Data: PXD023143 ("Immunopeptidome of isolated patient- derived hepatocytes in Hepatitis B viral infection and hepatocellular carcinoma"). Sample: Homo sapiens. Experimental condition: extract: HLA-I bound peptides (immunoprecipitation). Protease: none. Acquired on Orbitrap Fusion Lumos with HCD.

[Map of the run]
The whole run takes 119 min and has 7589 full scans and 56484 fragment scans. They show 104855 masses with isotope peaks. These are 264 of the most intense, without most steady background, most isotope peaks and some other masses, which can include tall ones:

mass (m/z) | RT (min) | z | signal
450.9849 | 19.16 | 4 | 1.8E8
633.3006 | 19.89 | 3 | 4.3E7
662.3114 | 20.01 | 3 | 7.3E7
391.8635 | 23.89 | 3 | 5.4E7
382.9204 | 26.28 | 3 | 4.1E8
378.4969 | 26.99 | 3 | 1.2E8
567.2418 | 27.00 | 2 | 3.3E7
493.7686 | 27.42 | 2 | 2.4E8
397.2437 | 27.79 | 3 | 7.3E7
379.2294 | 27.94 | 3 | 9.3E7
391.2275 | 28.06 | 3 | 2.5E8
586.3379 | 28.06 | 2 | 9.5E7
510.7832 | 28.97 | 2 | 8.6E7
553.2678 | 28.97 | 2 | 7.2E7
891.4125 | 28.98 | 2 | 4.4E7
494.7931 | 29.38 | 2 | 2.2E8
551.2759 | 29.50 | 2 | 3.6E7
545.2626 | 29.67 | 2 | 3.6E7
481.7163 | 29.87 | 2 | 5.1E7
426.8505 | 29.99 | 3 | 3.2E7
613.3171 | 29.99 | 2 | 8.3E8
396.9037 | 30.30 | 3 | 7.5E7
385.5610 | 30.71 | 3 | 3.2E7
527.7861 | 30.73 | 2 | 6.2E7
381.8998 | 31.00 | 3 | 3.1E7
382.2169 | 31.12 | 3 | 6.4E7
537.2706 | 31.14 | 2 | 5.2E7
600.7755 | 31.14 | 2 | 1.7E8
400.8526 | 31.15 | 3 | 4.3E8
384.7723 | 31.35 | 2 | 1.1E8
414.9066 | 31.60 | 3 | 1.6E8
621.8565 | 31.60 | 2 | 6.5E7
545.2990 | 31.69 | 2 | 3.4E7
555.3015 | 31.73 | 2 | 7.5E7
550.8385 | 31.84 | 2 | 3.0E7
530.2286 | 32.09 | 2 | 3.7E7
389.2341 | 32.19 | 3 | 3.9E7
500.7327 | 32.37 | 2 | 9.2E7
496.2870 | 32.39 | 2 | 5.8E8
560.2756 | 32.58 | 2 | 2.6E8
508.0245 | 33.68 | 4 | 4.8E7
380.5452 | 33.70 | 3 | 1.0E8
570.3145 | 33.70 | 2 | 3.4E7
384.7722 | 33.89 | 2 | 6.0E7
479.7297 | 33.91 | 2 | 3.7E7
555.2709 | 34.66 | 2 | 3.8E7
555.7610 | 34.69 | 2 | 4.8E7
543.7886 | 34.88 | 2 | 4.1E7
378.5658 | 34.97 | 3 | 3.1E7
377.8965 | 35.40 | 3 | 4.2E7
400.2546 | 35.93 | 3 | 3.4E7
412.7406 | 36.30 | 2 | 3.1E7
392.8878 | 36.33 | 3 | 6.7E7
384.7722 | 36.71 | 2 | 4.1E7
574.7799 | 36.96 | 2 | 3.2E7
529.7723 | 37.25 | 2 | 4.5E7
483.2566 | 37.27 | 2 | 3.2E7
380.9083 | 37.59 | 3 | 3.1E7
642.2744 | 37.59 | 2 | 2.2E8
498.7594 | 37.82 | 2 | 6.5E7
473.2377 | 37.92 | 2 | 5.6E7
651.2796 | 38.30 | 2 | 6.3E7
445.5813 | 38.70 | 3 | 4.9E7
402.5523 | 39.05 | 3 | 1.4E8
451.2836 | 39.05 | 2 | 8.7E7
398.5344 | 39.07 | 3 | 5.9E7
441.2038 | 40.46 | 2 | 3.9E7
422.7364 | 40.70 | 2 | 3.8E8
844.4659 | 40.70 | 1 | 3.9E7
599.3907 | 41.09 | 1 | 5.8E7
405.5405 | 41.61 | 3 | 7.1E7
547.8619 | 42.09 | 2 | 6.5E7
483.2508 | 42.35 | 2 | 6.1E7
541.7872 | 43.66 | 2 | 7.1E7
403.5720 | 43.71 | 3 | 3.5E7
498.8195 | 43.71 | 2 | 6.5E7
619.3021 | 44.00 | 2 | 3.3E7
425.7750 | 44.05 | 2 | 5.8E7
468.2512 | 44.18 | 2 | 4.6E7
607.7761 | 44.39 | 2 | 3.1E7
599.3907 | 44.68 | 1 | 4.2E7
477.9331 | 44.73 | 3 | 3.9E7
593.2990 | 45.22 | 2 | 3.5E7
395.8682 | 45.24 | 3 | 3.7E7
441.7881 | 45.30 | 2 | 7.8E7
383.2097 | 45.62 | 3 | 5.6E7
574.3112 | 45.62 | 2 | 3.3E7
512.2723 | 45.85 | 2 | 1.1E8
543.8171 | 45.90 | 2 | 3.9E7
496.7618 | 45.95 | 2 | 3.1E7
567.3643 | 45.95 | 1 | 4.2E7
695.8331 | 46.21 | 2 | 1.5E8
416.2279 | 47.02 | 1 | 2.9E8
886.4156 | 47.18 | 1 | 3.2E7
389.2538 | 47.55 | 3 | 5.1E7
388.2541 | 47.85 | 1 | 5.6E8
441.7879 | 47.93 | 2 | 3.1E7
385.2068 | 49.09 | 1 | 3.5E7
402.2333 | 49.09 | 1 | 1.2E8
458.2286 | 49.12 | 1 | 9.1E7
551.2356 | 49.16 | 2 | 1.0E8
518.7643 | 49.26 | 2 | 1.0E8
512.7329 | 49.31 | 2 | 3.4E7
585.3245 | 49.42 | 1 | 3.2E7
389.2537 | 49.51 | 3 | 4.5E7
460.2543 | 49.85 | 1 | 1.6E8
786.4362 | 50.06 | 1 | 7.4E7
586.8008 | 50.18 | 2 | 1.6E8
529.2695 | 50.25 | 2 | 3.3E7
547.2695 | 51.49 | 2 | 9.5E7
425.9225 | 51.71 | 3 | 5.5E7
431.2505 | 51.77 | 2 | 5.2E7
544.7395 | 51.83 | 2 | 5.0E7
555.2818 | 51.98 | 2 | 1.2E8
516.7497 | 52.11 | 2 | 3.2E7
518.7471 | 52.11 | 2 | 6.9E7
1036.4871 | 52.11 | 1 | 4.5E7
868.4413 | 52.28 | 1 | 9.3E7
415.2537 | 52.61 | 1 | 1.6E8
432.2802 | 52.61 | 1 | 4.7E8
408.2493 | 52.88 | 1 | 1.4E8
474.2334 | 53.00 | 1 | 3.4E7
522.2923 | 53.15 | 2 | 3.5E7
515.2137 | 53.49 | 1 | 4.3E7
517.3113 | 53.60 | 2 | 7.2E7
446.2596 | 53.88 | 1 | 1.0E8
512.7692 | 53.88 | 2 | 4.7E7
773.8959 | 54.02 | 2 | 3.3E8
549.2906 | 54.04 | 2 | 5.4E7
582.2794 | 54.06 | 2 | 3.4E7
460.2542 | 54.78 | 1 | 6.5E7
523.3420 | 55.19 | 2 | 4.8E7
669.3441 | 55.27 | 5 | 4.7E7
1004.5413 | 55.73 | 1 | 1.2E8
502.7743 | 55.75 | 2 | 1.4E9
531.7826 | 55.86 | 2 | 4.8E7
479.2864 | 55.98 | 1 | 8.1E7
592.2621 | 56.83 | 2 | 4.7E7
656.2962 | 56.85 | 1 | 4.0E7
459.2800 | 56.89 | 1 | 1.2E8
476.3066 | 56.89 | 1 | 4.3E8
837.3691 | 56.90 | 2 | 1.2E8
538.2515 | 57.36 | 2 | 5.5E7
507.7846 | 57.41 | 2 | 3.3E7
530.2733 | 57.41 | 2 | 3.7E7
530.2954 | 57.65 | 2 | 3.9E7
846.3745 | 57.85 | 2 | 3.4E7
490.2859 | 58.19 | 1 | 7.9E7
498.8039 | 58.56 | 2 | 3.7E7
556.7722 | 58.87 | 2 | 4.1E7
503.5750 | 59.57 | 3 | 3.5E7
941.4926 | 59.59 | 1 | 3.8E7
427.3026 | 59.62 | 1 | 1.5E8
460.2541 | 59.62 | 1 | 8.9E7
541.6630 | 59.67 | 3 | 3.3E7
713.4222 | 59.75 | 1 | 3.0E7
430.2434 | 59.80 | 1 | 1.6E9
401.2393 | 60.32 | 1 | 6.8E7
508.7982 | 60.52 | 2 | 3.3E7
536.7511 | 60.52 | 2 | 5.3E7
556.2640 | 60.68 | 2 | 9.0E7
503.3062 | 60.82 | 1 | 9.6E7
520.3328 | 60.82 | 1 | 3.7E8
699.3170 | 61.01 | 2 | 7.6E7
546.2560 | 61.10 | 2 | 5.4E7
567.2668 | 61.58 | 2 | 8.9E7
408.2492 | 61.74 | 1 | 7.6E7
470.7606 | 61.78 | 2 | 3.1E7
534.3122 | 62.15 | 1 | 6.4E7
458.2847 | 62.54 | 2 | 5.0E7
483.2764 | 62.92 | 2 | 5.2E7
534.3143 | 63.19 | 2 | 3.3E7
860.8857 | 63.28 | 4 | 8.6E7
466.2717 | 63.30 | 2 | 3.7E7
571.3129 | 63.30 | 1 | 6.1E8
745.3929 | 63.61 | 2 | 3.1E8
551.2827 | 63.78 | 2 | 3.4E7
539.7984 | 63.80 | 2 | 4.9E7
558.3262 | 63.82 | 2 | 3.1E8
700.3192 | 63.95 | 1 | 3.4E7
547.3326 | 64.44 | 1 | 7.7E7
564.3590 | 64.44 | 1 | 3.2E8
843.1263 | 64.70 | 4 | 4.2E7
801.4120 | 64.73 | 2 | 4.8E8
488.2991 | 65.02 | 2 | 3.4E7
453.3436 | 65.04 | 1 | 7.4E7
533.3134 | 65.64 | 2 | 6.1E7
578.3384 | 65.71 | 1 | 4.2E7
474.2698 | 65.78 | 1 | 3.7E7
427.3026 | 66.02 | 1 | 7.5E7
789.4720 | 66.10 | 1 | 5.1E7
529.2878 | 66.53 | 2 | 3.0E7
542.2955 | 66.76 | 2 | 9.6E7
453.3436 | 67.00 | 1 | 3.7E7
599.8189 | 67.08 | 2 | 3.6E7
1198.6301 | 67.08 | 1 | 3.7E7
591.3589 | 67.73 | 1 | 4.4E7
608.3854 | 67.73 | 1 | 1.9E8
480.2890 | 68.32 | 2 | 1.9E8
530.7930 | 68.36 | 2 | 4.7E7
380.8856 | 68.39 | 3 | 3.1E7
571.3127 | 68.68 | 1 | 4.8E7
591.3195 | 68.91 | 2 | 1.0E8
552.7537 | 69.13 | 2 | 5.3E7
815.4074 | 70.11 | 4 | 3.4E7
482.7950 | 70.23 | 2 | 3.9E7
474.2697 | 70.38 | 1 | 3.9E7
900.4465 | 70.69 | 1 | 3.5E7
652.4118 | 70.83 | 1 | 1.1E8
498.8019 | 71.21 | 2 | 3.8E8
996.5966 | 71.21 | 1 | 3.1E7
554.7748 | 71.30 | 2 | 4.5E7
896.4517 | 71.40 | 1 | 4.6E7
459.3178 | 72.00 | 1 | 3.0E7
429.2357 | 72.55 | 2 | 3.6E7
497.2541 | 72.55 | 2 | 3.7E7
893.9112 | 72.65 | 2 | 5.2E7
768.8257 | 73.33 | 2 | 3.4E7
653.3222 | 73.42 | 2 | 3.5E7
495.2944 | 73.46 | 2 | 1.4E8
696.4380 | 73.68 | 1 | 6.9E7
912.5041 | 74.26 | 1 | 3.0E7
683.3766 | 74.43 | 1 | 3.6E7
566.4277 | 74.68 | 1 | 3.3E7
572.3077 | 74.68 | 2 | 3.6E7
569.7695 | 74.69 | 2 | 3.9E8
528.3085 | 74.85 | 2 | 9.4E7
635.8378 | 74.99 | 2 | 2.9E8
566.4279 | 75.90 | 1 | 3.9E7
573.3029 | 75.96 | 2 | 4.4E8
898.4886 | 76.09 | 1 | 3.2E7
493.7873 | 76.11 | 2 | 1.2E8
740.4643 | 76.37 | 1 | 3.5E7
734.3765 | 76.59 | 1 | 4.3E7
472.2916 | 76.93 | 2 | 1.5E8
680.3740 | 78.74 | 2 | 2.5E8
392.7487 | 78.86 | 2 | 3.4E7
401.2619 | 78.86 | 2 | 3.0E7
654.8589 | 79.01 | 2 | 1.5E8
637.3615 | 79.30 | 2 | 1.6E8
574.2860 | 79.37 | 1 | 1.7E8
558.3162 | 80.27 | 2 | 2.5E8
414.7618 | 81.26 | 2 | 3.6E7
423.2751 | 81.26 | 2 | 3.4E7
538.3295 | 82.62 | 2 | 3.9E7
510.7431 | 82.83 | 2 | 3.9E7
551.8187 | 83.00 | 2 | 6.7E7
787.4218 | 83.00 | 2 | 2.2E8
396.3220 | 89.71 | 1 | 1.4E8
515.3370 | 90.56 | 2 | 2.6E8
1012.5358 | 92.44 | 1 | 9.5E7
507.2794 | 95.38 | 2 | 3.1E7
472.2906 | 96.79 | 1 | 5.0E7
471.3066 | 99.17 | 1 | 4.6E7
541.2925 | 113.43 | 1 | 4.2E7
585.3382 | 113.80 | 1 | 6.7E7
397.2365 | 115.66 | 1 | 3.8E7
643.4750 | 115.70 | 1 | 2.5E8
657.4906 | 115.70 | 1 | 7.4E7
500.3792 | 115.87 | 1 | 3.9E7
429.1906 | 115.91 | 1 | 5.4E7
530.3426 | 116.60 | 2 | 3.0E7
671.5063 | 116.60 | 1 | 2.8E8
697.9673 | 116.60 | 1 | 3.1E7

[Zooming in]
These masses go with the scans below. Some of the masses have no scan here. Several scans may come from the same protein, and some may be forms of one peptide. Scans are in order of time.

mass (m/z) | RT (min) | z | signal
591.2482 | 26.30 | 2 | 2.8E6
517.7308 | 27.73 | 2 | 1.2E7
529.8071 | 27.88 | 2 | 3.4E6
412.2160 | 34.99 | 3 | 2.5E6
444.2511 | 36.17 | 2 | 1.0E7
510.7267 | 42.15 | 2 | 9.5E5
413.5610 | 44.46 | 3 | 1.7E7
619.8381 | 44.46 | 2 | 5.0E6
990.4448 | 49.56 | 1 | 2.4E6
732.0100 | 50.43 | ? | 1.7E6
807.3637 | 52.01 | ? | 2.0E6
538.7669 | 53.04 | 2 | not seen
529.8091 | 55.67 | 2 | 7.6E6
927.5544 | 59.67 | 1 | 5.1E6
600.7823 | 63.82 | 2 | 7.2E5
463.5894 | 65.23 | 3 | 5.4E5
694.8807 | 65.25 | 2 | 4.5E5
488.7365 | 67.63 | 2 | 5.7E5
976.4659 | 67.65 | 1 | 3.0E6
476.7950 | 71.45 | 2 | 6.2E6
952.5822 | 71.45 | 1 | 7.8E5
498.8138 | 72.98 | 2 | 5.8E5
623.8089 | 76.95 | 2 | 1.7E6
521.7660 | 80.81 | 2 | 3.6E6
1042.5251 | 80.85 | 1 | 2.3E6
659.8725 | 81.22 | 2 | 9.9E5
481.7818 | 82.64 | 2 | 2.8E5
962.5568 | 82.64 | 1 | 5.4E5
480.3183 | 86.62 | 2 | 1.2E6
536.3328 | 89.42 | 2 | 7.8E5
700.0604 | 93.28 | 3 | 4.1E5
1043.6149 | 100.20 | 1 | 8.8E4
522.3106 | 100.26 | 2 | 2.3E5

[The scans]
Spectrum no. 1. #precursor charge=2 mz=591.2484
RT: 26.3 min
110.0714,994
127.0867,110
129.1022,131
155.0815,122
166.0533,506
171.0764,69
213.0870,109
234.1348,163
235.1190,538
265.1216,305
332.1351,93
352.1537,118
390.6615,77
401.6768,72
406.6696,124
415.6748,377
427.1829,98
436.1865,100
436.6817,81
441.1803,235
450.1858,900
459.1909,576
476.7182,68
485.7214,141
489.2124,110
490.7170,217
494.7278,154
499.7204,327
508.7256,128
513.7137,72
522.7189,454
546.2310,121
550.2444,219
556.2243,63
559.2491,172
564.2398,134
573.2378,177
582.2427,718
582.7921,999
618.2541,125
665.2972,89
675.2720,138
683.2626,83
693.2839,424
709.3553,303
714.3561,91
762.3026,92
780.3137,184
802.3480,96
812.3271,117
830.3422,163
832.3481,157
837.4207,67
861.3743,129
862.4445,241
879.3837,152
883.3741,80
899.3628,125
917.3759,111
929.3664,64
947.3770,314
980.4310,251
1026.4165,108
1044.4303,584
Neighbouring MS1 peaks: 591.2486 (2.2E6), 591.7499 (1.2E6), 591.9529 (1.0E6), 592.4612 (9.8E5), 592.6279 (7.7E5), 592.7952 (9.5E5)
Identified fragments: 166.05 y1+; 265.12 y2+; 352.15 y3+; 489.21 y4+; 618.25 y5+; 832.35 y7+; 947.38 y8+; 1044.43 y9+; 522.72 y9++; 235.12 b2+; 564.24 b5+; 693.28 b6+; 830.34 b7+; 415.67 b7++; 917.38 b8+; 459.19 b8++; 508.73 b9++; 883.37 y8-CH4SO+; 929.37 y8-H2O+; 980.43 y9-CH4SO+; 1026.42 y9-H2O+; 490.72 y9-CH4SO++; 513.71 y9-H2O++; 332.14 b3-H2O+; 546.23 b5-H2O+; 675.27 b6-H2O+; 812.33 b7-H2O+; 406.67 b7-H2O++; 899.36 b8-H2O+; 450.19 b8-H2O++; 499.72 b9-H2O++; 802.35 a7+; 559.25 precursor-CH4SO++; 582.24 precursor-H2O++; 213.09 internal PD; 427.18 internal PDVD; 556.22 internal PDVDE; 110.07 imm. H
Likeliest peptide: HPDVDEHSVM[Oxidation] - very high

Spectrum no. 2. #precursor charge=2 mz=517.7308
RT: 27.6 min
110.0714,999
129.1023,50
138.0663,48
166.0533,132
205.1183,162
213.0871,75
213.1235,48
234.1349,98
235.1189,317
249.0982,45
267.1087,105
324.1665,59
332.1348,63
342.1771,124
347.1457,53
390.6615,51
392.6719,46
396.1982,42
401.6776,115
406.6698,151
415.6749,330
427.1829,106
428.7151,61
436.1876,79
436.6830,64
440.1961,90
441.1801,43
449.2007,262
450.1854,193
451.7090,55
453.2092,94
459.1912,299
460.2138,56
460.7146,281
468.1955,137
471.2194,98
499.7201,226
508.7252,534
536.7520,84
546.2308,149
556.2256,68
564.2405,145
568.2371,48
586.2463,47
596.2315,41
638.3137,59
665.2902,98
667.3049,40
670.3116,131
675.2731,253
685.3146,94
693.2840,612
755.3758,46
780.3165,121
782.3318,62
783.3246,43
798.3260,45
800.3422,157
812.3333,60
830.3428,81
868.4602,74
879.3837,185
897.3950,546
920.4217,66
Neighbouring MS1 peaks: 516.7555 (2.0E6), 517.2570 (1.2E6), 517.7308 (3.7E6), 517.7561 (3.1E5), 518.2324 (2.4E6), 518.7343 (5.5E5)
Compared with scan 1, this peptide measures about 147.04 Da lighter. Recurring here: that scan's b2+, b5+, b6+, b7+, b7++ and b8++. Shifted by that mass: that scan's y3+ to 205.12 (y2+ here), y4+ to 342.18 (y3+ here), y5+ to 471.22 (y4+ here), y7+ to 685.31 (y6+ here), y8+ to 800.34 (y7+ here).
Identified fragments: 205.12 y2+; 342.18 y3+; 471.22 y4+; 586.25 y5+; 685.31 y6+; 800.34 y7+; 897.40 y8+; 449.20 y8++; 235.12 b2+; 564.24 b5+; 693.28 b6+; 347.15 b6++; 830.34 b7+; 415.67 b7++; 459.19 b8++; 324.17 y3-H2O+; 453.21 y4-H2O+; 568.24 y5-H2O+; 667.30 y6-H2O+; 782.33 y7-H2O+; 879.38 y8-H2O+; 440.20 y8-H2O++; 332.13 b3-H2O+; 546.23 b5-H2O+; 675.27 b6-H2O+; 812.33 b7-H2O+; 406.67 b7-H2O++; 450.19 b8-H2O++; 665.29 a6+; 508.73 precursor-H2O++; 213.09 internal PD; 249.10 internal EH-H2O; 267.11 internal EH; 427.18 internal PDVD; 556.23 internal PDVDE; 110.07 imm. H
Likeliest peptide: HPDVDEHSV - very high

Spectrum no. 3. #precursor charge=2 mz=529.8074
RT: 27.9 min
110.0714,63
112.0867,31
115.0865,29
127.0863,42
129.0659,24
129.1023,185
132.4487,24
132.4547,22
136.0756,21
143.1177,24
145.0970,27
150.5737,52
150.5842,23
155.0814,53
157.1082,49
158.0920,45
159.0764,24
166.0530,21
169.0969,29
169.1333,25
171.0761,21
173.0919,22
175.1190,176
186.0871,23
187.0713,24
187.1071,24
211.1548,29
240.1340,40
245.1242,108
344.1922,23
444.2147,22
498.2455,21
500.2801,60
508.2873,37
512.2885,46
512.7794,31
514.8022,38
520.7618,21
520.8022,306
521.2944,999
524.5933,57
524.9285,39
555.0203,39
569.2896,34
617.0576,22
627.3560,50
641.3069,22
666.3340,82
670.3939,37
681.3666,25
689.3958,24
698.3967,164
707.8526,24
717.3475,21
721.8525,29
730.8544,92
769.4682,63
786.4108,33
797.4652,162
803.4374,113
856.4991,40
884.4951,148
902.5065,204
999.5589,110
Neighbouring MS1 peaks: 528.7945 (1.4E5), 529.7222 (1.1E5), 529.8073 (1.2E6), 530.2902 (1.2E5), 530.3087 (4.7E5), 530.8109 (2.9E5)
Identified fragments: 175.12 y1+; 689.40 y7+; 803.44 y8+; 902.51 y9+; 627.36 b6+; 698.40 b7+; 797.47 b8+; 884.50 b9+; 157.11 y1-H2O+; 158.09 y1-NH3+; 245.12 y2-NH3+; 344.19 y3-NH3+; 786.41 y8-NH3+; 681.37 b7-NH3+; 769.47 a8+; 856.50 a9+; 520.80 precursor-H2O++; 521.29 precursor-NH3++; 169.10 internal VS-H2O; 187.11 internal VS; 112.09 imm. R-NH3
Likeliest peptide: RVNGSLAVSR - very high

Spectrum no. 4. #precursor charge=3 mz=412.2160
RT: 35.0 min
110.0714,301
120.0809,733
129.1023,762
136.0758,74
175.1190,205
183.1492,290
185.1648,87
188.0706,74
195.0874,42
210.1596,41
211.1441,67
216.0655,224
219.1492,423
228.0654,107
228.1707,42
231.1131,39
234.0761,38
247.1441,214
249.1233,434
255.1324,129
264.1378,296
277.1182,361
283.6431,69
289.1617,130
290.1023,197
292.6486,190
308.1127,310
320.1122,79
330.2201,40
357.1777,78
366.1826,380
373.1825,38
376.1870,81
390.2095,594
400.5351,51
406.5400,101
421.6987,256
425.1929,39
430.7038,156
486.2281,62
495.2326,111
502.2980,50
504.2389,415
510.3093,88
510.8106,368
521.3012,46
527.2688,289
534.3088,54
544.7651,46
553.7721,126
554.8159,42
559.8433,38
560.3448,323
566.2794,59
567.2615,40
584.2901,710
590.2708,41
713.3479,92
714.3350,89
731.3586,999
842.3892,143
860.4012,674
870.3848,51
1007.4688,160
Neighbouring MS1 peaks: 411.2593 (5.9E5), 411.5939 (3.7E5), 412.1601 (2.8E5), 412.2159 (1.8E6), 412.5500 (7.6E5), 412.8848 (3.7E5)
Identified fragments: 175.12 y1+; 289.16 y2+; 390.21 y3+; 527.27 y4+; 264.14 y4++; 584.29 y5+; 292.65 y5++; 731.36 y6+; 366.18 y6++; 860.40 y7+; 430.70 y7++; 1007.47 y8+; 504.24 y8++; 553.77 y9++; 228.17 b2+; 373.18 y3-NH3+; 255.13 y4-H2O++; 566.28 y5-H2O+; 567.26 y5-NH3+; 283.64 y5-H2O++; 713.35 y6-H2O+; 714.34 y6-NH3+; 357.18 y6-H2O++; 842.39 y7-H2O+; 421.70 y7-H2O++; 495.23 y8-H2O++; 544.77 y9-H2O++; 210.16 b2-H2O+; 211.14 b2-NH3+; 406.54 precursor-NH3+++; 195.09 internal GH; 219.15 internal VF-CO; 247.14 internal VF; 249.12 internal FE-CO; 277.12 internal FE; 376.19 internal VFE; 110.07 imm. H; 120.08 imm. F
Likeliest peptide: KVFEFGHTNR - very high

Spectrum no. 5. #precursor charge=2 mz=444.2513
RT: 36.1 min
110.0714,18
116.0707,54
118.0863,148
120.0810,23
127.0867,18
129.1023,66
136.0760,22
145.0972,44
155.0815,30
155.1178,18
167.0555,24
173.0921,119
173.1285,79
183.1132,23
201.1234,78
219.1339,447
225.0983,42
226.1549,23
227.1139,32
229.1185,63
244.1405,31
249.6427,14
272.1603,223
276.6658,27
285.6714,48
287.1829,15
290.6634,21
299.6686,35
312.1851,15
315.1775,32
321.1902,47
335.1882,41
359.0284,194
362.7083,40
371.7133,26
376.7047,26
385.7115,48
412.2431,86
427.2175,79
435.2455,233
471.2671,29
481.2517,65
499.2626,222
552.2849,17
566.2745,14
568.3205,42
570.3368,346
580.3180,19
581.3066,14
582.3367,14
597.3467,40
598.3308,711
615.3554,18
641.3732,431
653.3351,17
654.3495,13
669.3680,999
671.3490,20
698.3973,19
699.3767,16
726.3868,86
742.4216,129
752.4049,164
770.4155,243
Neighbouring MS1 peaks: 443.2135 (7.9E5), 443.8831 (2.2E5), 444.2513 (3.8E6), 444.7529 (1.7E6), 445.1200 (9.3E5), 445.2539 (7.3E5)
Identified fragments: 118.09 y1+; 219.13 y2+; 244.14 b2+; 315.18 b3+; 499.26 b5+; 598.33 b6+; 299.67 b6++; 669.37 b7+; 335.19 b7++; 770.42 b8+; 385.71 b8++; 201.12 y2-H2O+; 272.16 y3-H2O+; 227.11 b2-NH3+; 481.25 b5-H2O+; 580.32 b6-H2O+; 581.31 b6-NH3+; 290.66 b6-H2O++; 752.40 b8-H2O+; 376.70 b8-H2O++; 287.18 a3+; 471.27 a5+; 570.34 a6+; 641.37 a7+; 742.42 a8+; 435.25 precursor-H2O++; 145.10 internal AT-CO; 155.08 internal AT-H2O; 173.09 internal AT
Likeliest peptide: SRAPSVATV - very high

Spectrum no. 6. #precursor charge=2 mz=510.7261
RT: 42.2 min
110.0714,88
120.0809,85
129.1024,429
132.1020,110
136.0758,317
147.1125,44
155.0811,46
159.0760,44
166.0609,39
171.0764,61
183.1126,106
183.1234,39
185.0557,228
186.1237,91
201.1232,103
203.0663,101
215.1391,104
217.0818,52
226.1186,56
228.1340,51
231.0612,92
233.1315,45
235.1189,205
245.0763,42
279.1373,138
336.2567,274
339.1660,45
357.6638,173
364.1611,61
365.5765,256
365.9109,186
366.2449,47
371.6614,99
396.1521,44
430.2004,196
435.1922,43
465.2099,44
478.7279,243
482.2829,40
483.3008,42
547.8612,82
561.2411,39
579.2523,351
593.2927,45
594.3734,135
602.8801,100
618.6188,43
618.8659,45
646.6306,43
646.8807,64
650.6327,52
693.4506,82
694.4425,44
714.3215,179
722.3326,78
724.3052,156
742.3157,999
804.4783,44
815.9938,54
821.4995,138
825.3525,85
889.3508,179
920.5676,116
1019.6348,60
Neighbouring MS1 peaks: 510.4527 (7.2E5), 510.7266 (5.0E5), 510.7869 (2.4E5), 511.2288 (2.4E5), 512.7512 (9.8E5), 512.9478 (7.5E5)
Identified fragments: 132.10 y1+; 279.14 y2+; 235.12 b2+; 364.16 b3+; 465.21 b4+; 579.25 b6+; 742.32 b7+; 371.66 b7++; 889.35 b8+; 215.14 y2-CH4SO+; 593.29 y6-CH4SO+; 722.33 y7-CH4SO+; 561.24 b6-H2O+; 724.31 b7-H2O+; 825.35 b8-CH4SO+; 714.32 a7+; 478.73 precursor-CH4SO++; 110.07 imm. H; 136.08 imm. Y
Likeliest peptide: PHETGGYM[Oxidation]L - very high

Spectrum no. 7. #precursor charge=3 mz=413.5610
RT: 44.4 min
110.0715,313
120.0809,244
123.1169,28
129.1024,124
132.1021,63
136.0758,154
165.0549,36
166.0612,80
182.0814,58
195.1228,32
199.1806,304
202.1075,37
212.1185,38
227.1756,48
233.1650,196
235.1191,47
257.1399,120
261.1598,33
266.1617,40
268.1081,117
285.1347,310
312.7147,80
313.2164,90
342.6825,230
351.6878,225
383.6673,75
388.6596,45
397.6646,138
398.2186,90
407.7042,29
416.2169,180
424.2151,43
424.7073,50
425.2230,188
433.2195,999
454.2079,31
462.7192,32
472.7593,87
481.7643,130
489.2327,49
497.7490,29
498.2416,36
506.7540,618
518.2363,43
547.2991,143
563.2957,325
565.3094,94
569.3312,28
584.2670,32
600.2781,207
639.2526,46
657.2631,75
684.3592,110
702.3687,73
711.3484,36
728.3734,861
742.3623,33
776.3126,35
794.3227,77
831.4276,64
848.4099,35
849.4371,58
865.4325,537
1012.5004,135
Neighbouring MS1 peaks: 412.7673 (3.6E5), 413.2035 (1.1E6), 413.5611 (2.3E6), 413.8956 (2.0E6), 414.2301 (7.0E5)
Identified fragments: 182.08 y1+; 600.28 y4+; 728.37 y5+; 865.43 y6+; 433.22 y6++; 1012.50 y7+; 506.75 y7++; 563.30 y8++; 227.18 b2+; 711.35 y5-NH3+; 848.41 y6-NH3+; 424.22 y6-H2O++; 424.71 y6-NH3++; 497.75 y7-H2O++; 498.24 y7-NH3++; 199.18 a2+; 233.17 internal IF-CO; 257.14 internal FH-CO; 261.16 internal IF; 266.16 internal HK; 285.13 internal FH; 398.22 internal IFH; 547.30 internal KRFD; 569.33 internal FHKR; 110.07 imm. H; 120.08 imm. F; 136.08 imm. Y
Likeliest peptide: IIFHKRFDY - very high

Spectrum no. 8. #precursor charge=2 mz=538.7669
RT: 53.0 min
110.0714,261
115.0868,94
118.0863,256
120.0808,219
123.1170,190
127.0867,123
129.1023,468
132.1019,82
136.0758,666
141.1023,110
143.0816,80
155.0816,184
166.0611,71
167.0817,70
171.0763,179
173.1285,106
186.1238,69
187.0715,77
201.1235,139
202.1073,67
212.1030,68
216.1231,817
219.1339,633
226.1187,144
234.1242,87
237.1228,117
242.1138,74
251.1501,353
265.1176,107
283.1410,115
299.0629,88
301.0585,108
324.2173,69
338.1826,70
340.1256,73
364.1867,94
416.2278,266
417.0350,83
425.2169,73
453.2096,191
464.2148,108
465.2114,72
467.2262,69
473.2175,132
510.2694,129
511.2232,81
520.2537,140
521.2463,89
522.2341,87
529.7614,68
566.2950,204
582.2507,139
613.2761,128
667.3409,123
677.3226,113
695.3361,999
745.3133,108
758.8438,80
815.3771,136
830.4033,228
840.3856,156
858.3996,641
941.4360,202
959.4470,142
Identified fragments: 118.09 y1+; 219.13 y2+; 251.15 b2+; 338.18 b3+; 453.21 b4+; 566.30 b5+; 695.34 b6+; 858.40 b7+; 959.45 b8+; 201.12 y2-H2O+; 364.19 y3-H2O+; 473.22 y8-H2O++; 677.32 b6-H2O+; 840.39 b7-H2O+; 941.44 b8-H2O+; 425.22 a4+; 667.34 a6+; 830.40 a7+; 529.76 precursor-H2O++; 237.12 internal YT-CO; 265.12 internal YT; 340.13 internal HSD; 110.07 imm. H; 136.08 imm. Y
Likeliest peptide: LHSDLEYTV - very high

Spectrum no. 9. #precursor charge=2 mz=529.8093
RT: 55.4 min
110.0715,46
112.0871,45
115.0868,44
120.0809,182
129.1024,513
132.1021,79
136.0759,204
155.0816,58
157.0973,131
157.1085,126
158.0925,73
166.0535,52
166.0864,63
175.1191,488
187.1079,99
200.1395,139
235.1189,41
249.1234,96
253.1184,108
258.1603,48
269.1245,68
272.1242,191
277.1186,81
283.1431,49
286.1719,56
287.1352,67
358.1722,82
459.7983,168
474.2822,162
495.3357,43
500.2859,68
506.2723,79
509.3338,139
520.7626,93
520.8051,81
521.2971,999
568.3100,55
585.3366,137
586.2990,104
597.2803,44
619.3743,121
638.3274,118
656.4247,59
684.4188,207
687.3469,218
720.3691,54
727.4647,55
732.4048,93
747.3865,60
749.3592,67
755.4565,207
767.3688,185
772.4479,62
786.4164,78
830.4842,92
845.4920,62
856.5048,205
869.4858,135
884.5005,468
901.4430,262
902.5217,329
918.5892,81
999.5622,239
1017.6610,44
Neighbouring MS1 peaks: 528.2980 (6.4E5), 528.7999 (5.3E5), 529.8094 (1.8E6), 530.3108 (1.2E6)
Identified fragments: 175.12 y1+; 585.34 y5+; 732.40 y6+; 845.49 y7+; 474.28 b4+; 286.17 b5++; 684.42 b6+; 755.46 b7+; 884.50 b8+; 157.11 y1-H2O+; 158.09 y1-NH3+; 287.14 y2-NH3+; 358.17 y3-NH3+; 568.31 y5-NH3+; 656.42 a6+; 727.46 a7+; 856.50 a8+; 520.81 precursor-H2O++; 521.30 precursor-NH3++; 112.09 imm. R-NH3; 120.08 imm. F
Likeliest peptide: RGIFPLAER - very high

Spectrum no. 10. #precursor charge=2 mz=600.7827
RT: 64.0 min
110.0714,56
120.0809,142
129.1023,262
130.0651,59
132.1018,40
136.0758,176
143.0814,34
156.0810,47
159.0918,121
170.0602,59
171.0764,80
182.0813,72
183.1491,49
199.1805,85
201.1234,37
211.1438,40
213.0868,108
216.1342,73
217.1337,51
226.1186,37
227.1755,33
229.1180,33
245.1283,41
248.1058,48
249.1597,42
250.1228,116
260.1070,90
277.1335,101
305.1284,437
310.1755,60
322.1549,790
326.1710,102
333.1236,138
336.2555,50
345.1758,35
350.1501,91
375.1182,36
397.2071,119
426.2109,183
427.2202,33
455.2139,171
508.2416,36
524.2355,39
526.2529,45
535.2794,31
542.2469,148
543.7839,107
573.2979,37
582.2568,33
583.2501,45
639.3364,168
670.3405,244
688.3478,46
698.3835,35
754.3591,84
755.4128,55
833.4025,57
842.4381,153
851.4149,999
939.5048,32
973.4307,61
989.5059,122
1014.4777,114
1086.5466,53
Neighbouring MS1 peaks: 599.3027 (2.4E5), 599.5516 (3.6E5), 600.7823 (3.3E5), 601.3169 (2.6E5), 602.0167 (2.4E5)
Identified fragments: 182.08 y1+; 310.18 y2+; 397.21 y3+; 526.25 y4+; 639.34 y5+; 754.36 y6+; 851.41 y7+; 426.21 y7++; 1014.48 y8+; 350.15 b2+; 508.24 y4-H2O+; 833.40 y7-H2O+; 322.15 a2+; 201.12 internal DL-CO; 213.09 internal PD; 216.13 internal SK; 229.12 internal DL; 326.17 internal PDL; 345.18 internal ESK; 455.21 internal PDLE; 542.25 internal PDLES; 670.34 internal PDLESK; 136.08 imm. Y; 159.09 imm. W
Likeliest peptide: WYPDLESKY - very high

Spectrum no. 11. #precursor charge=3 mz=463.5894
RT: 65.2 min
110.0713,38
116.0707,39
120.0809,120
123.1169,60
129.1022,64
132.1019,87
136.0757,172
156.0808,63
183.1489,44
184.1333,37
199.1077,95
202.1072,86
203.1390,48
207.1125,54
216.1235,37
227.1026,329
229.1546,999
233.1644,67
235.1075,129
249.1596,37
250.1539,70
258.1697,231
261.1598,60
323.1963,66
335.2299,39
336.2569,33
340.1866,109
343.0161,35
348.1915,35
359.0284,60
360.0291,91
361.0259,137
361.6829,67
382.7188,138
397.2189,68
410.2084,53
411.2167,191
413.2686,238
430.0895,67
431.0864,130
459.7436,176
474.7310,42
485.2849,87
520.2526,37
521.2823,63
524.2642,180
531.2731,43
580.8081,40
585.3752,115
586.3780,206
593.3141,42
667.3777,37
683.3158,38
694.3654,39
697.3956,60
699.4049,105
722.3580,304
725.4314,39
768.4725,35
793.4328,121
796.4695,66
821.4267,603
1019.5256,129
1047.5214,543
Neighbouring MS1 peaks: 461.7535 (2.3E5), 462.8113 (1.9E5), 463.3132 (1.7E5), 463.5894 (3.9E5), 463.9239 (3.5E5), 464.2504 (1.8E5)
Identified fragments: 132.10 y1+; 229.15 y2+; 593.31 b5+; 722.36 b6+; 361.68 b6++; 821.43 b7+; 411.22 b7++; 459.74 b8++; 1047.52 b9+; 524.26 b9++; 580.81 b10++; 323.20 a3+; 694.37 a6+; 793.43 a7+; 1019.53 a9+; 199.11 internal PE-CO; 227.10 internal PE; 340.19 internal PEL; 110.07 imm. H
Likeliest peptide: GHRIEEVPELPL - very high

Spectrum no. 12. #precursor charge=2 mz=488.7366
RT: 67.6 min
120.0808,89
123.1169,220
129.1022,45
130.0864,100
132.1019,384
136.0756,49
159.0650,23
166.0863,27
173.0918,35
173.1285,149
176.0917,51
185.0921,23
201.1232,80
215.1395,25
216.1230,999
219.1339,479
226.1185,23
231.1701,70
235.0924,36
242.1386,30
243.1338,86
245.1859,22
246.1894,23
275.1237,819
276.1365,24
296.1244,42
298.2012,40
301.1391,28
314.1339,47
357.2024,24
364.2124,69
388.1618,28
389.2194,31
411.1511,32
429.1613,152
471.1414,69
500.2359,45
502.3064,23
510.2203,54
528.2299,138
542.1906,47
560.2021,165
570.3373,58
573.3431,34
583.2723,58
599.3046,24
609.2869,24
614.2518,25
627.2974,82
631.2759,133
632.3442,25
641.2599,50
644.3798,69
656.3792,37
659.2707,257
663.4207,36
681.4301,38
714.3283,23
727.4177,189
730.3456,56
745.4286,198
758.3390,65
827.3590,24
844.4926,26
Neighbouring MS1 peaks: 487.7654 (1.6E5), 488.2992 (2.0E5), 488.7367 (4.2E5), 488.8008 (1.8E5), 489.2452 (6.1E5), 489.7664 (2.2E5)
Identified fragments: 132.10 y1+; 219.13 y2+; 560.20 b5+; 659.27 b6+; 758.34 b7+; 201.12 y2-H2O+; 542.19 b5-H2O+; 641.26 b6-H2O+; 827.36 b8-H2O+; 631.28 a6+; 730.35 a7+; 296.12 internal PSE-H2O; 314.13 internal PSE; 429.16 internal PSED; 528.23 internal PSEDV; 627.30 internal PSEDVV
Likeliest peptide: MPSEDVVSL - very high

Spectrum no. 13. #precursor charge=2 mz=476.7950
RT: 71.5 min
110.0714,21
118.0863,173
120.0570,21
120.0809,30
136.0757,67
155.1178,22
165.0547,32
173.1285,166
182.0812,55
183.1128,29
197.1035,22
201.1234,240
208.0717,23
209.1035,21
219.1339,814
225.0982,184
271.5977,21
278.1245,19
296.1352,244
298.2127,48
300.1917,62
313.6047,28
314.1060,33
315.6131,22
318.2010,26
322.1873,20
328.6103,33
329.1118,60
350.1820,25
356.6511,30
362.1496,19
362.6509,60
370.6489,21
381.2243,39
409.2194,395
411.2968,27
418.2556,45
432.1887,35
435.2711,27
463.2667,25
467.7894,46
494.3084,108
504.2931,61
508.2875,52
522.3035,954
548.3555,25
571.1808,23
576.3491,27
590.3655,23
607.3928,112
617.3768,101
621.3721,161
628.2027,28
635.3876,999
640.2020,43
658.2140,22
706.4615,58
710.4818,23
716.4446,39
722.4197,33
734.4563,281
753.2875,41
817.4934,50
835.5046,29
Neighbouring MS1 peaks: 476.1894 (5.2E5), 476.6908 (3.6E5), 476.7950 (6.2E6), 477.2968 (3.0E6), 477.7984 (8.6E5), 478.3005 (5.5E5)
Identified fragments: 118.09 y1+; 219.13 y2+; 318.20 y3+; 225.10 b2+; 296.14 b3+; 409.22 b4+; 522.30 b5+; 635.39 b6+; 734.46 b7+; 835.50 b8+; 418.26 b8++; 201.12 y2-H2O+; 300.19 y3-H2O+; 710.48 y7-H2O+; 278.12 b3-H2O+; 504.29 b5-H2O+; 617.38 b6-H2O+; 716.44 b7-H2O+; 817.49 b8-H2O+; 197.10 a2+; 381.22 a4+; 494.31 a5+; 607.39 a6+; 706.46 a7+; 467.79 precursor-H2O++; 209.10 internal HA; 298.21 internal ALL; 322.19 internal HAL; 411.30 internal ALLI; 435.27 internal HALL; 110.07 imm. H
Likeliest peptide: SHALLIVTV - very high

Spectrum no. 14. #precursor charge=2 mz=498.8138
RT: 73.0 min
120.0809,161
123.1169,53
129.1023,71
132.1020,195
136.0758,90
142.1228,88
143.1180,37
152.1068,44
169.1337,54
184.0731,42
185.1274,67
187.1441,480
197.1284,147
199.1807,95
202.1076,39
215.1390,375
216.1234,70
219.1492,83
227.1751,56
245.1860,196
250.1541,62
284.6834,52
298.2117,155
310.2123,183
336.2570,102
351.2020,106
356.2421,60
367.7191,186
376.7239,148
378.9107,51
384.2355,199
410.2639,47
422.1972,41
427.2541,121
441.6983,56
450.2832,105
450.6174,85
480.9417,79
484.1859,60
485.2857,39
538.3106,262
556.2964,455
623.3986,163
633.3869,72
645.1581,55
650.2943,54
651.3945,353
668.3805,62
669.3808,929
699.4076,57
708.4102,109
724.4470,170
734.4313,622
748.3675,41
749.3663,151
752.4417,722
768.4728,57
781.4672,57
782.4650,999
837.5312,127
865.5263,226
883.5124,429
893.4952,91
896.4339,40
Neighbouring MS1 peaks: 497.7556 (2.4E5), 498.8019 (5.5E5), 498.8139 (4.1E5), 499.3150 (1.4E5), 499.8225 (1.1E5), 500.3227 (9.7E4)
Identified fragments: 132.10 y1+; 245.19 y2+; 384.24 b3+; 538.31 b5+; 651.39 b6+; 752.44 b7+; 376.72 b7++; 865.53 b8+; 227.18 y2-H2O+; 633.39 b6-H2O+; 734.43 b7-H2O+; 367.72 b7-H2O++; 356.24 a3+; 623.40 a6+; 724.45 a7+; 837.53 a8+
Likeliest peptide: RNIPGITLL - very high

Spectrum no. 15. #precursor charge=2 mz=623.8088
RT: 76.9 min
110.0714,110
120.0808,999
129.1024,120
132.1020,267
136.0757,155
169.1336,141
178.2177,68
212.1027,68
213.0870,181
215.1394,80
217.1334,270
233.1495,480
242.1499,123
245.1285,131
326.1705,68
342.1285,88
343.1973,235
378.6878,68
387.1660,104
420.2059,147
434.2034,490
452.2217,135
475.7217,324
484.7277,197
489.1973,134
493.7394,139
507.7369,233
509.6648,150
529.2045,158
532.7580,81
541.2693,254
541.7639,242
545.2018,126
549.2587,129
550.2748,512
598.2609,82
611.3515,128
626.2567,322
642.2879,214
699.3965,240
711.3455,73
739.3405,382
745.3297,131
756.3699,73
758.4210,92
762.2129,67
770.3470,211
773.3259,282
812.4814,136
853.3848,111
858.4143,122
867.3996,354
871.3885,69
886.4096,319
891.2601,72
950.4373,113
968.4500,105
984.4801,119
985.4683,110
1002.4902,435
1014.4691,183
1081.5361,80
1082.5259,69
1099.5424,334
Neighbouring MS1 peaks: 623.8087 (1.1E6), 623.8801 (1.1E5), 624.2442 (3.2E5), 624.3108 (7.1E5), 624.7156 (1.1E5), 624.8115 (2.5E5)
Identified fragments: 132.10 y1+; 233.15 y2+; 611.35 y5+; 758.42 y6+; 1002.49 y8+; 1099.54 y9+; 550.27 y9++; 245.13 b2+; 489.20 b4+; 773.33 b6+; 387.17 b6++; 886.41 b7+; 1014.47 b8+; 507.74 b8++; 215.14 y2-H2O+; 343.20 y3-H2O+; 984.48 y8-H2O+; 985.47 y8-NH3+; 1081.54 y9-H2O+; 1082.53 y9-NH3+; 541.27 y9-H2O++; 541.76 y9-NH3++; 549.26 b9-H2O++; 217.13 a2+; 745.33 a6+; 858.41 a7+; 213.09 internal PD; 242.15 internal LQ; 342.13 internal PDE; 529.20 internal DEFH; 626.26 internal PDEFH; 739.34 internal PDEFHL; 110.07 imm. H; 120.08 imm. F
Likeliest peptide: FPDEFHLQTL - very high

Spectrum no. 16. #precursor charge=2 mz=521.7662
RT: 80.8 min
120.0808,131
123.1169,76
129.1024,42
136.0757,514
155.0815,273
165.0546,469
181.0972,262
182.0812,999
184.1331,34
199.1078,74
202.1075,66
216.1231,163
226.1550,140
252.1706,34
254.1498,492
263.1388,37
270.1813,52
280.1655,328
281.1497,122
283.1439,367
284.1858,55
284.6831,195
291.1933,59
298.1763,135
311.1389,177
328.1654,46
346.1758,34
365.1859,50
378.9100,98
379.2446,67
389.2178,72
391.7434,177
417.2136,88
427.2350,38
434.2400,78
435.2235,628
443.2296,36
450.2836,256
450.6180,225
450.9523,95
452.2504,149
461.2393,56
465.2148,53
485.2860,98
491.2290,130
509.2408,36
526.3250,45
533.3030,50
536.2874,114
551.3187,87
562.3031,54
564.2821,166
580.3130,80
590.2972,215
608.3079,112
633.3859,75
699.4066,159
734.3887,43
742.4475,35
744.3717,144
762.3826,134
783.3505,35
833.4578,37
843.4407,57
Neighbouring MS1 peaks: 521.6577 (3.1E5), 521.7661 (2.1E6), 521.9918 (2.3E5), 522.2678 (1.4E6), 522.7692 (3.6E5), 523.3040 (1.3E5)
Identified fragments: 182.08 y1+; 281.15 y2+; 435.22 y4+; 311.14 b2+; 509.24 b4+; 608.31 b5+; 762.38 b7+; 263.14 y2-H2O+; 417.21 y4-H2O+; 491.23 b4-H2O+; 590.30 b5-H2O+; 744.37 b7-H2O+; 843.44 b8-H2O+; 283.14 a2+; 580.31 a5+; 734.39 a7+; 254.15 internal VPG; 280.17 internal PTV-H2O; 298.18 internal PTV; 328.17 internal FPT-H2O; 346.18 internal FPT; 452.25 internal PTVPG; 551.32 internal PTVPGV; 120.08 imm. F; 136.08 imm. Y
Likeliest peptide: YFPTVPGVY - very high

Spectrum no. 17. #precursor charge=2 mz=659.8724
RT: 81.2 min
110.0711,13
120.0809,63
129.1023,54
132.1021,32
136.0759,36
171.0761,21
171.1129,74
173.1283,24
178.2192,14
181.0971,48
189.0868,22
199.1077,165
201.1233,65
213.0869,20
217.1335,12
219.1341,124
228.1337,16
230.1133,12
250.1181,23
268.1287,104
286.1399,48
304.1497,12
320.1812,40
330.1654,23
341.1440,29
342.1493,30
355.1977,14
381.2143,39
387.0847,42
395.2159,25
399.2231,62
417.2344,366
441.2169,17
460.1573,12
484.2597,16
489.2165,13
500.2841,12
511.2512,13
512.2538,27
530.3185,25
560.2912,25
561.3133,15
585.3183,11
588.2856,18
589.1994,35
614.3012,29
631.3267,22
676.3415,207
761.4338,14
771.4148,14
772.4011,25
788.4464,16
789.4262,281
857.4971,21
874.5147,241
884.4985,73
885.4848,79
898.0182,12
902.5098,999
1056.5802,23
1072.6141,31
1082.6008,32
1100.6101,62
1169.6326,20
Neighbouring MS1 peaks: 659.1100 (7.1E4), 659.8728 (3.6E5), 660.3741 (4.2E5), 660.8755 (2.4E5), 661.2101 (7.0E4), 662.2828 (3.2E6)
Identified fragments: 132.10 y1+; 219.13 y2+; 320.18 y3+; 417.23 y4+; 530.32 y5+; 561.31 b4+; 676.34 b5+; 789.43 b6+; 395.22 b6++; 902.51 b7+; 500.28 b8++; 1100.61 b9+; 201.12 y2-H2O+; 399.22 y4-H2O+; 771.41 b6-H2O+; 772.40 b6-NH3+; 884.50 b7-H2O+; 885.48 b7-NH3+; 1082.60 b9-H2O+; 1169.63 b10-H2O+; 585.32 b10-H2O++; 761.43 a6+; 874.51 a7+; 1072.61 a9+; 171.08 internal TS-H2O; 171.11 internal PT-CO; 181.10 internal PT-H2O; 189.09 internal TS; 199.11 internal PT; 268.13 internal PTS-H2O; 286.14 internal PTS; 136.08 imm. Y
Likeliest peptide: QRYIDLLPTSL - moderate; or QRYIDLIPTSL - very low
Leucine and isoleucine cannot be told apart here.

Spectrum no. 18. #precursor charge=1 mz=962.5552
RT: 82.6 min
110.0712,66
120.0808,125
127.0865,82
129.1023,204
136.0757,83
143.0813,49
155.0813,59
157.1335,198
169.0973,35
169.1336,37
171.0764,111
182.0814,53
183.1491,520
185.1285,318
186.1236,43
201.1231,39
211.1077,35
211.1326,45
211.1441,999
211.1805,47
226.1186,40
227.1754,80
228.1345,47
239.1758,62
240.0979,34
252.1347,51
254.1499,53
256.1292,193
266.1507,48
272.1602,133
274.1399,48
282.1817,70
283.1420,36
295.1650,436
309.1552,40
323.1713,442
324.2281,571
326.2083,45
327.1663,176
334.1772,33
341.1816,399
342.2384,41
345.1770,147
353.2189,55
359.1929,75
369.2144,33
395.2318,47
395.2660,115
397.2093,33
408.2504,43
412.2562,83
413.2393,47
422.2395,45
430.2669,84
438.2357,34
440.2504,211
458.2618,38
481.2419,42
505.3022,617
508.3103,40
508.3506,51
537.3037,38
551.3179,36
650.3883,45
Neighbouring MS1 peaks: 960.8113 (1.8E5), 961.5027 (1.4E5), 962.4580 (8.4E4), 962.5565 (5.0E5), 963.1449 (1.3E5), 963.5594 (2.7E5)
Identified fragments: 182.08 y1+; 295.17 y2+; 408.25 y3+; 505.30 y4+; 185.13 b2+; 272.16 b3+; 359.19 b4+; 458.26 b5+; 341.18 b4-H2O+; 440.25 b5-H2O+; 537.30 b6-H2O+; 650.39 b7-H2O+; 157.13 a2+; 430.27 a5+; 256.13 internal SSV-H2O; 274.14 internal SSV; 324.23 internal PLL; 136.08 imm. Y
Likeliest peptide: AISSVPLLY - high

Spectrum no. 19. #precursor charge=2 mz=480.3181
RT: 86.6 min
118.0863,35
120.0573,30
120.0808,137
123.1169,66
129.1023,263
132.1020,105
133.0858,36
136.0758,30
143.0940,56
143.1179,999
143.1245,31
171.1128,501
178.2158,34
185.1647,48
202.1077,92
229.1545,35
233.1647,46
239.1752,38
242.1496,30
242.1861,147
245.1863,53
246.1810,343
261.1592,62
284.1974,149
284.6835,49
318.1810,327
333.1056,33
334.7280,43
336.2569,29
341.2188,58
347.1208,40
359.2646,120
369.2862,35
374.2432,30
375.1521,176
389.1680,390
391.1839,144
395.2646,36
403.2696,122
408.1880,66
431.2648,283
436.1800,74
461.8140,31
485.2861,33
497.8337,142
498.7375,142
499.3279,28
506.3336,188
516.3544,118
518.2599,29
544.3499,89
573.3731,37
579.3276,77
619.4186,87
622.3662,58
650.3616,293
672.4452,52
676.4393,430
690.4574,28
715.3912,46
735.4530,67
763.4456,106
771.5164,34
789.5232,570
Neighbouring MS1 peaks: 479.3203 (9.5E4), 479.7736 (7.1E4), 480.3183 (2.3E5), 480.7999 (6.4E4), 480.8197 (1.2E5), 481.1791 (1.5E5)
Identified fragments: 118.09 y1+; 246.18 y2+; 359.26 y3+; 506.33 y4+; 619.42 y5+; 676.44 y6+; 789.52 y7+; 395.26 y7++; 171.11 b2+; 284.20 b3+; 341.22 b4+; 229.15 y2-NH3+; 143.12 a2+; 233.16 internal IF-CO; 242.19 internal LK; 261.16 internal IF; 318.18 internal GIF; 374.24 internal IFL; 431.26 internal LGIF; 120.08 imm. F
Likeliest peptide: AVLGIFLKV - very high

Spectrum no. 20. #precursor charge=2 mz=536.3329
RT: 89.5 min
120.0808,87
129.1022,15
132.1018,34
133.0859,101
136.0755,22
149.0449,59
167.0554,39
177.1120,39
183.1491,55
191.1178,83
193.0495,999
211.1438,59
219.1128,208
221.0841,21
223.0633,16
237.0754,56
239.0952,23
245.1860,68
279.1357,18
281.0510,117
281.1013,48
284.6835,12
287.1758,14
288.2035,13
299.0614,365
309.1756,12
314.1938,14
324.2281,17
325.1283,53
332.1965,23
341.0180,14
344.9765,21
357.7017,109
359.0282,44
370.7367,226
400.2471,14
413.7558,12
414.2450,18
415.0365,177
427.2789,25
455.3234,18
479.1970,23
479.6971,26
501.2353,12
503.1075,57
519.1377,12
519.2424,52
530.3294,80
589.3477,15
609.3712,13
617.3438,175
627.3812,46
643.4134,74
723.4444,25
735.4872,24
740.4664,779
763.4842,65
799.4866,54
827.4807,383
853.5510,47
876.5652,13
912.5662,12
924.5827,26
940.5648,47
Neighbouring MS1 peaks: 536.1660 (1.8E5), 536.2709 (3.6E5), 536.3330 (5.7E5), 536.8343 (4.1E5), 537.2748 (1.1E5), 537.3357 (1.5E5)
Identified fragments: 132.10 y1+; 288.20 y2+; 530.33 y4+; 643.41 y5+; 740.47 y6+; 370.74 y6++; 853.55 y7+; 427.28 y7++; 924.58 y8+; 219.11 b2+; 332.20 b3+; 940.56 b8+; 723.44 y6-NH3+; 191.12 a2+; 912.57 a8+; 324.23 internal IPL; 609.37 internal PLIER; 120.08 imm. F
Likeliest peptide: FAIPLIERL - very high

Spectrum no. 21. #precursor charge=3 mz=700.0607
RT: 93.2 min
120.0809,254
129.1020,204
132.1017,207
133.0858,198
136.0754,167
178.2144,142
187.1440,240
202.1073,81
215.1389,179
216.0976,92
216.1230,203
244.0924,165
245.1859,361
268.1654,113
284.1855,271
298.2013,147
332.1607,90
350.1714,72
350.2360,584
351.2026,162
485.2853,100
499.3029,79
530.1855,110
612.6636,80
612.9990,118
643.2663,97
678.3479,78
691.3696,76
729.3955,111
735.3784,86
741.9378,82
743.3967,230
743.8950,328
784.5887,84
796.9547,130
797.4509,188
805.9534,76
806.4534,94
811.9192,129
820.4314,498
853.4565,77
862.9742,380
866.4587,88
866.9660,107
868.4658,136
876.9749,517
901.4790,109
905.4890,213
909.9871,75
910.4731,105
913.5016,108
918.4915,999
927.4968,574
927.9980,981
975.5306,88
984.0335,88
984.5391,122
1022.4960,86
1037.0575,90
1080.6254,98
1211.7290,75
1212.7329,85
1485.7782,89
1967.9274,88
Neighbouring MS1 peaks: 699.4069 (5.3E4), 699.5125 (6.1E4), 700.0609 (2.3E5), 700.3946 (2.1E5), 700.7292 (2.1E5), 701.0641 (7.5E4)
Compared with scan 14, this peptide measures about 1101.55 Da heavier. The peaks in common include that scan's y1+ and y2+. Shifted by that mass, divided by the ion's charge: that scan's b3+ to 1485.78 (b13+ here), b7++ to 927.50 (b17++ here).
Identified fragments: 132.10 y1+; 245.19 y2+; 244.09 b2+; 530.19 b5+; 643.27 b6+; 1485.78 b13+; 743.40 b13++; 820.43 b15++; 876.97 b16++; 927.50 b17++; 984.03 b18++; 811.92 b15-NH3++; 868.47 b16-NH3++; 918.49 b17-H2O++; 975.53 b18-NH3++; 216.10 a2+; 268.17 internal IPG; 120.08 imm. F; 743.90 b13++ isotope; 928.00 b17++ isotope; 984.54 b18++ isotope
Likeliest peptide: NEDNGIIKAFRNIPGITLL - high

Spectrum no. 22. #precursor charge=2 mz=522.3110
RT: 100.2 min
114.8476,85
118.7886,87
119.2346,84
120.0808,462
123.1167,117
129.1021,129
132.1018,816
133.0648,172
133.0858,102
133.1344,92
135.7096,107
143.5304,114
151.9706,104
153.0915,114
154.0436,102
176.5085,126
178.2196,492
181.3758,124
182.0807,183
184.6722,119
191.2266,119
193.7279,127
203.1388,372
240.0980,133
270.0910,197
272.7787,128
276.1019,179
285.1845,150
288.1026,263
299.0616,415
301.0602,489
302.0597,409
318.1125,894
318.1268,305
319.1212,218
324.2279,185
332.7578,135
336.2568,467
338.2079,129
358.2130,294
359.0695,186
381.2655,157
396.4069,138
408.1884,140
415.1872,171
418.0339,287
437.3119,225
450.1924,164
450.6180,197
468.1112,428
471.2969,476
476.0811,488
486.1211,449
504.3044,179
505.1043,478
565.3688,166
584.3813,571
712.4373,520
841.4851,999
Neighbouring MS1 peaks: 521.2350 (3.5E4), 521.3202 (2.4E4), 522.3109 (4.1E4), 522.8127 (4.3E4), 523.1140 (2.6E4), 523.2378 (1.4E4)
Identified fragments: 132.10 y1+; 203.14 y2+; 358.21 b3+; 471.30 b4+; 584.38 b5+; 712.44 b6+; 841.49 b7+; 324.23 internal PLL; 437.31 internal PLLL; 565.37 internal PLLLQ; 120.08 imm. F
Likeliest peptide: FPLLLQEAL - very high

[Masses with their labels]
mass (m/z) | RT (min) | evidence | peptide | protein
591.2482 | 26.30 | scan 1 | HPDVDEHSVM[Oxidation] | FLNB
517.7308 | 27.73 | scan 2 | HPDVDEHSV | FLNB
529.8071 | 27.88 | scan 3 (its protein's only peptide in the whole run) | RVNGSLAVSR | PPM1A (or a close relative) (rests on one peptide)
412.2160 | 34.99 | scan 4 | KVFEFGHTNR | KIFC3
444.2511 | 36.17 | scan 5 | SRAPSVATV | FLNB
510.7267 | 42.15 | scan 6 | PHETGGYM[Oxidation]L | FN1
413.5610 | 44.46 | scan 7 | IIFHKRFDY | CYP2C9
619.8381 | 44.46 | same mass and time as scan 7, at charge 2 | IIFHKRFDY | CYP2C9
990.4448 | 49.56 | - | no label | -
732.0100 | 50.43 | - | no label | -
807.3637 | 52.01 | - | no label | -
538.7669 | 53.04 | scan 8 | LHSDLEYTV | NOMO1 (or a close relative)
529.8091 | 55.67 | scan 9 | RGIFPLAER | CYP2C9
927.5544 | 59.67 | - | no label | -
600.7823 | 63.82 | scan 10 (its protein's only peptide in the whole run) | WYPDLESKY | ZNF780B (rests on one peptide)
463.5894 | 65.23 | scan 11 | GHRIEEVPELPL | RPL4
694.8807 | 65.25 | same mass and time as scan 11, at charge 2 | GHRIEEVPELPL | RPL4
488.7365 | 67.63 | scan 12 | MPSEDVVSL | VPS35
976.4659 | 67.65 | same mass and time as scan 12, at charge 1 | MPSEDVVSL | VPS35
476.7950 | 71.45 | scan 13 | SHALLIVTV | KIFC3
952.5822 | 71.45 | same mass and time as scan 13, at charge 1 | SHALLIVTV | KIFC3
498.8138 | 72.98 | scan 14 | RNIPGITLL | RPL4
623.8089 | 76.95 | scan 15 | FPDEFHLQTL | VPS35
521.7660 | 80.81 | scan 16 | YFPTVPGVY | FLNB
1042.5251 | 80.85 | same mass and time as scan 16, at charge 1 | YFPTVPGVY | FLNB
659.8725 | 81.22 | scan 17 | QRYIDLLPTSL (I or L uncertain) | CYP2C9 (or a close relative)
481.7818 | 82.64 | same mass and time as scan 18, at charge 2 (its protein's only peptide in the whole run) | AISSVPLLY | TMC4 (rests on one peptide)
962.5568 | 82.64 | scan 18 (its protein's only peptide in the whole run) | AISSVPLLY | TMC4 (rests on one peptide)
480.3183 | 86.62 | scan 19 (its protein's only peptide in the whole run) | AVLGIFLKV | CA2 (rests on one peptide)
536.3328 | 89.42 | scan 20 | FAIPLIERL | DDX50
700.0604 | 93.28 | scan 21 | NEDNGIIKAFRNIPGITLL | RPL4
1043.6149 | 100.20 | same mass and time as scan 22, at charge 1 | FPLLLQEAL | KIFC3
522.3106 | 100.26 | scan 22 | FPLLLQEAL | KIFC3

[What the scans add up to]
- Scans 1, 2, 5 and 16: 4 peptides of Filamin-B (FLNB, O75369). These scans cover residues 222-231, 2061-2069 and 2103-2111 of its 2602 residues.
- Scans 4, 13 and 22: 3 peptides of Kinesin-like protein KIFC3 (KIFC3, Q9BVG8). These scans cover residues 392-400, 624-633 and 647-655 of its 833 residues.
- Scans 7, 9 and 17: 3 peptides of Cytochrome P450 2C9 (CYP2C9, P11712). These scans cover residues 97-105, 181-189 and 356-366 of its 490 residues. 1 of the peptides could also come from a close relative.
- Scans 11, 14 and 21: 3 peptides of Large ribosomal subunit protein uL4 (RPL4, P36578). These scans cover residues 141-152 and 212-230 of its 427 residues.
- Scans 12 and 15: 2 peptides of Vacuolar protein sorting-associated protein 35 (VPS35, Q96QK1). These scans cover residues 270-279 and 342-350 of its 796 residues.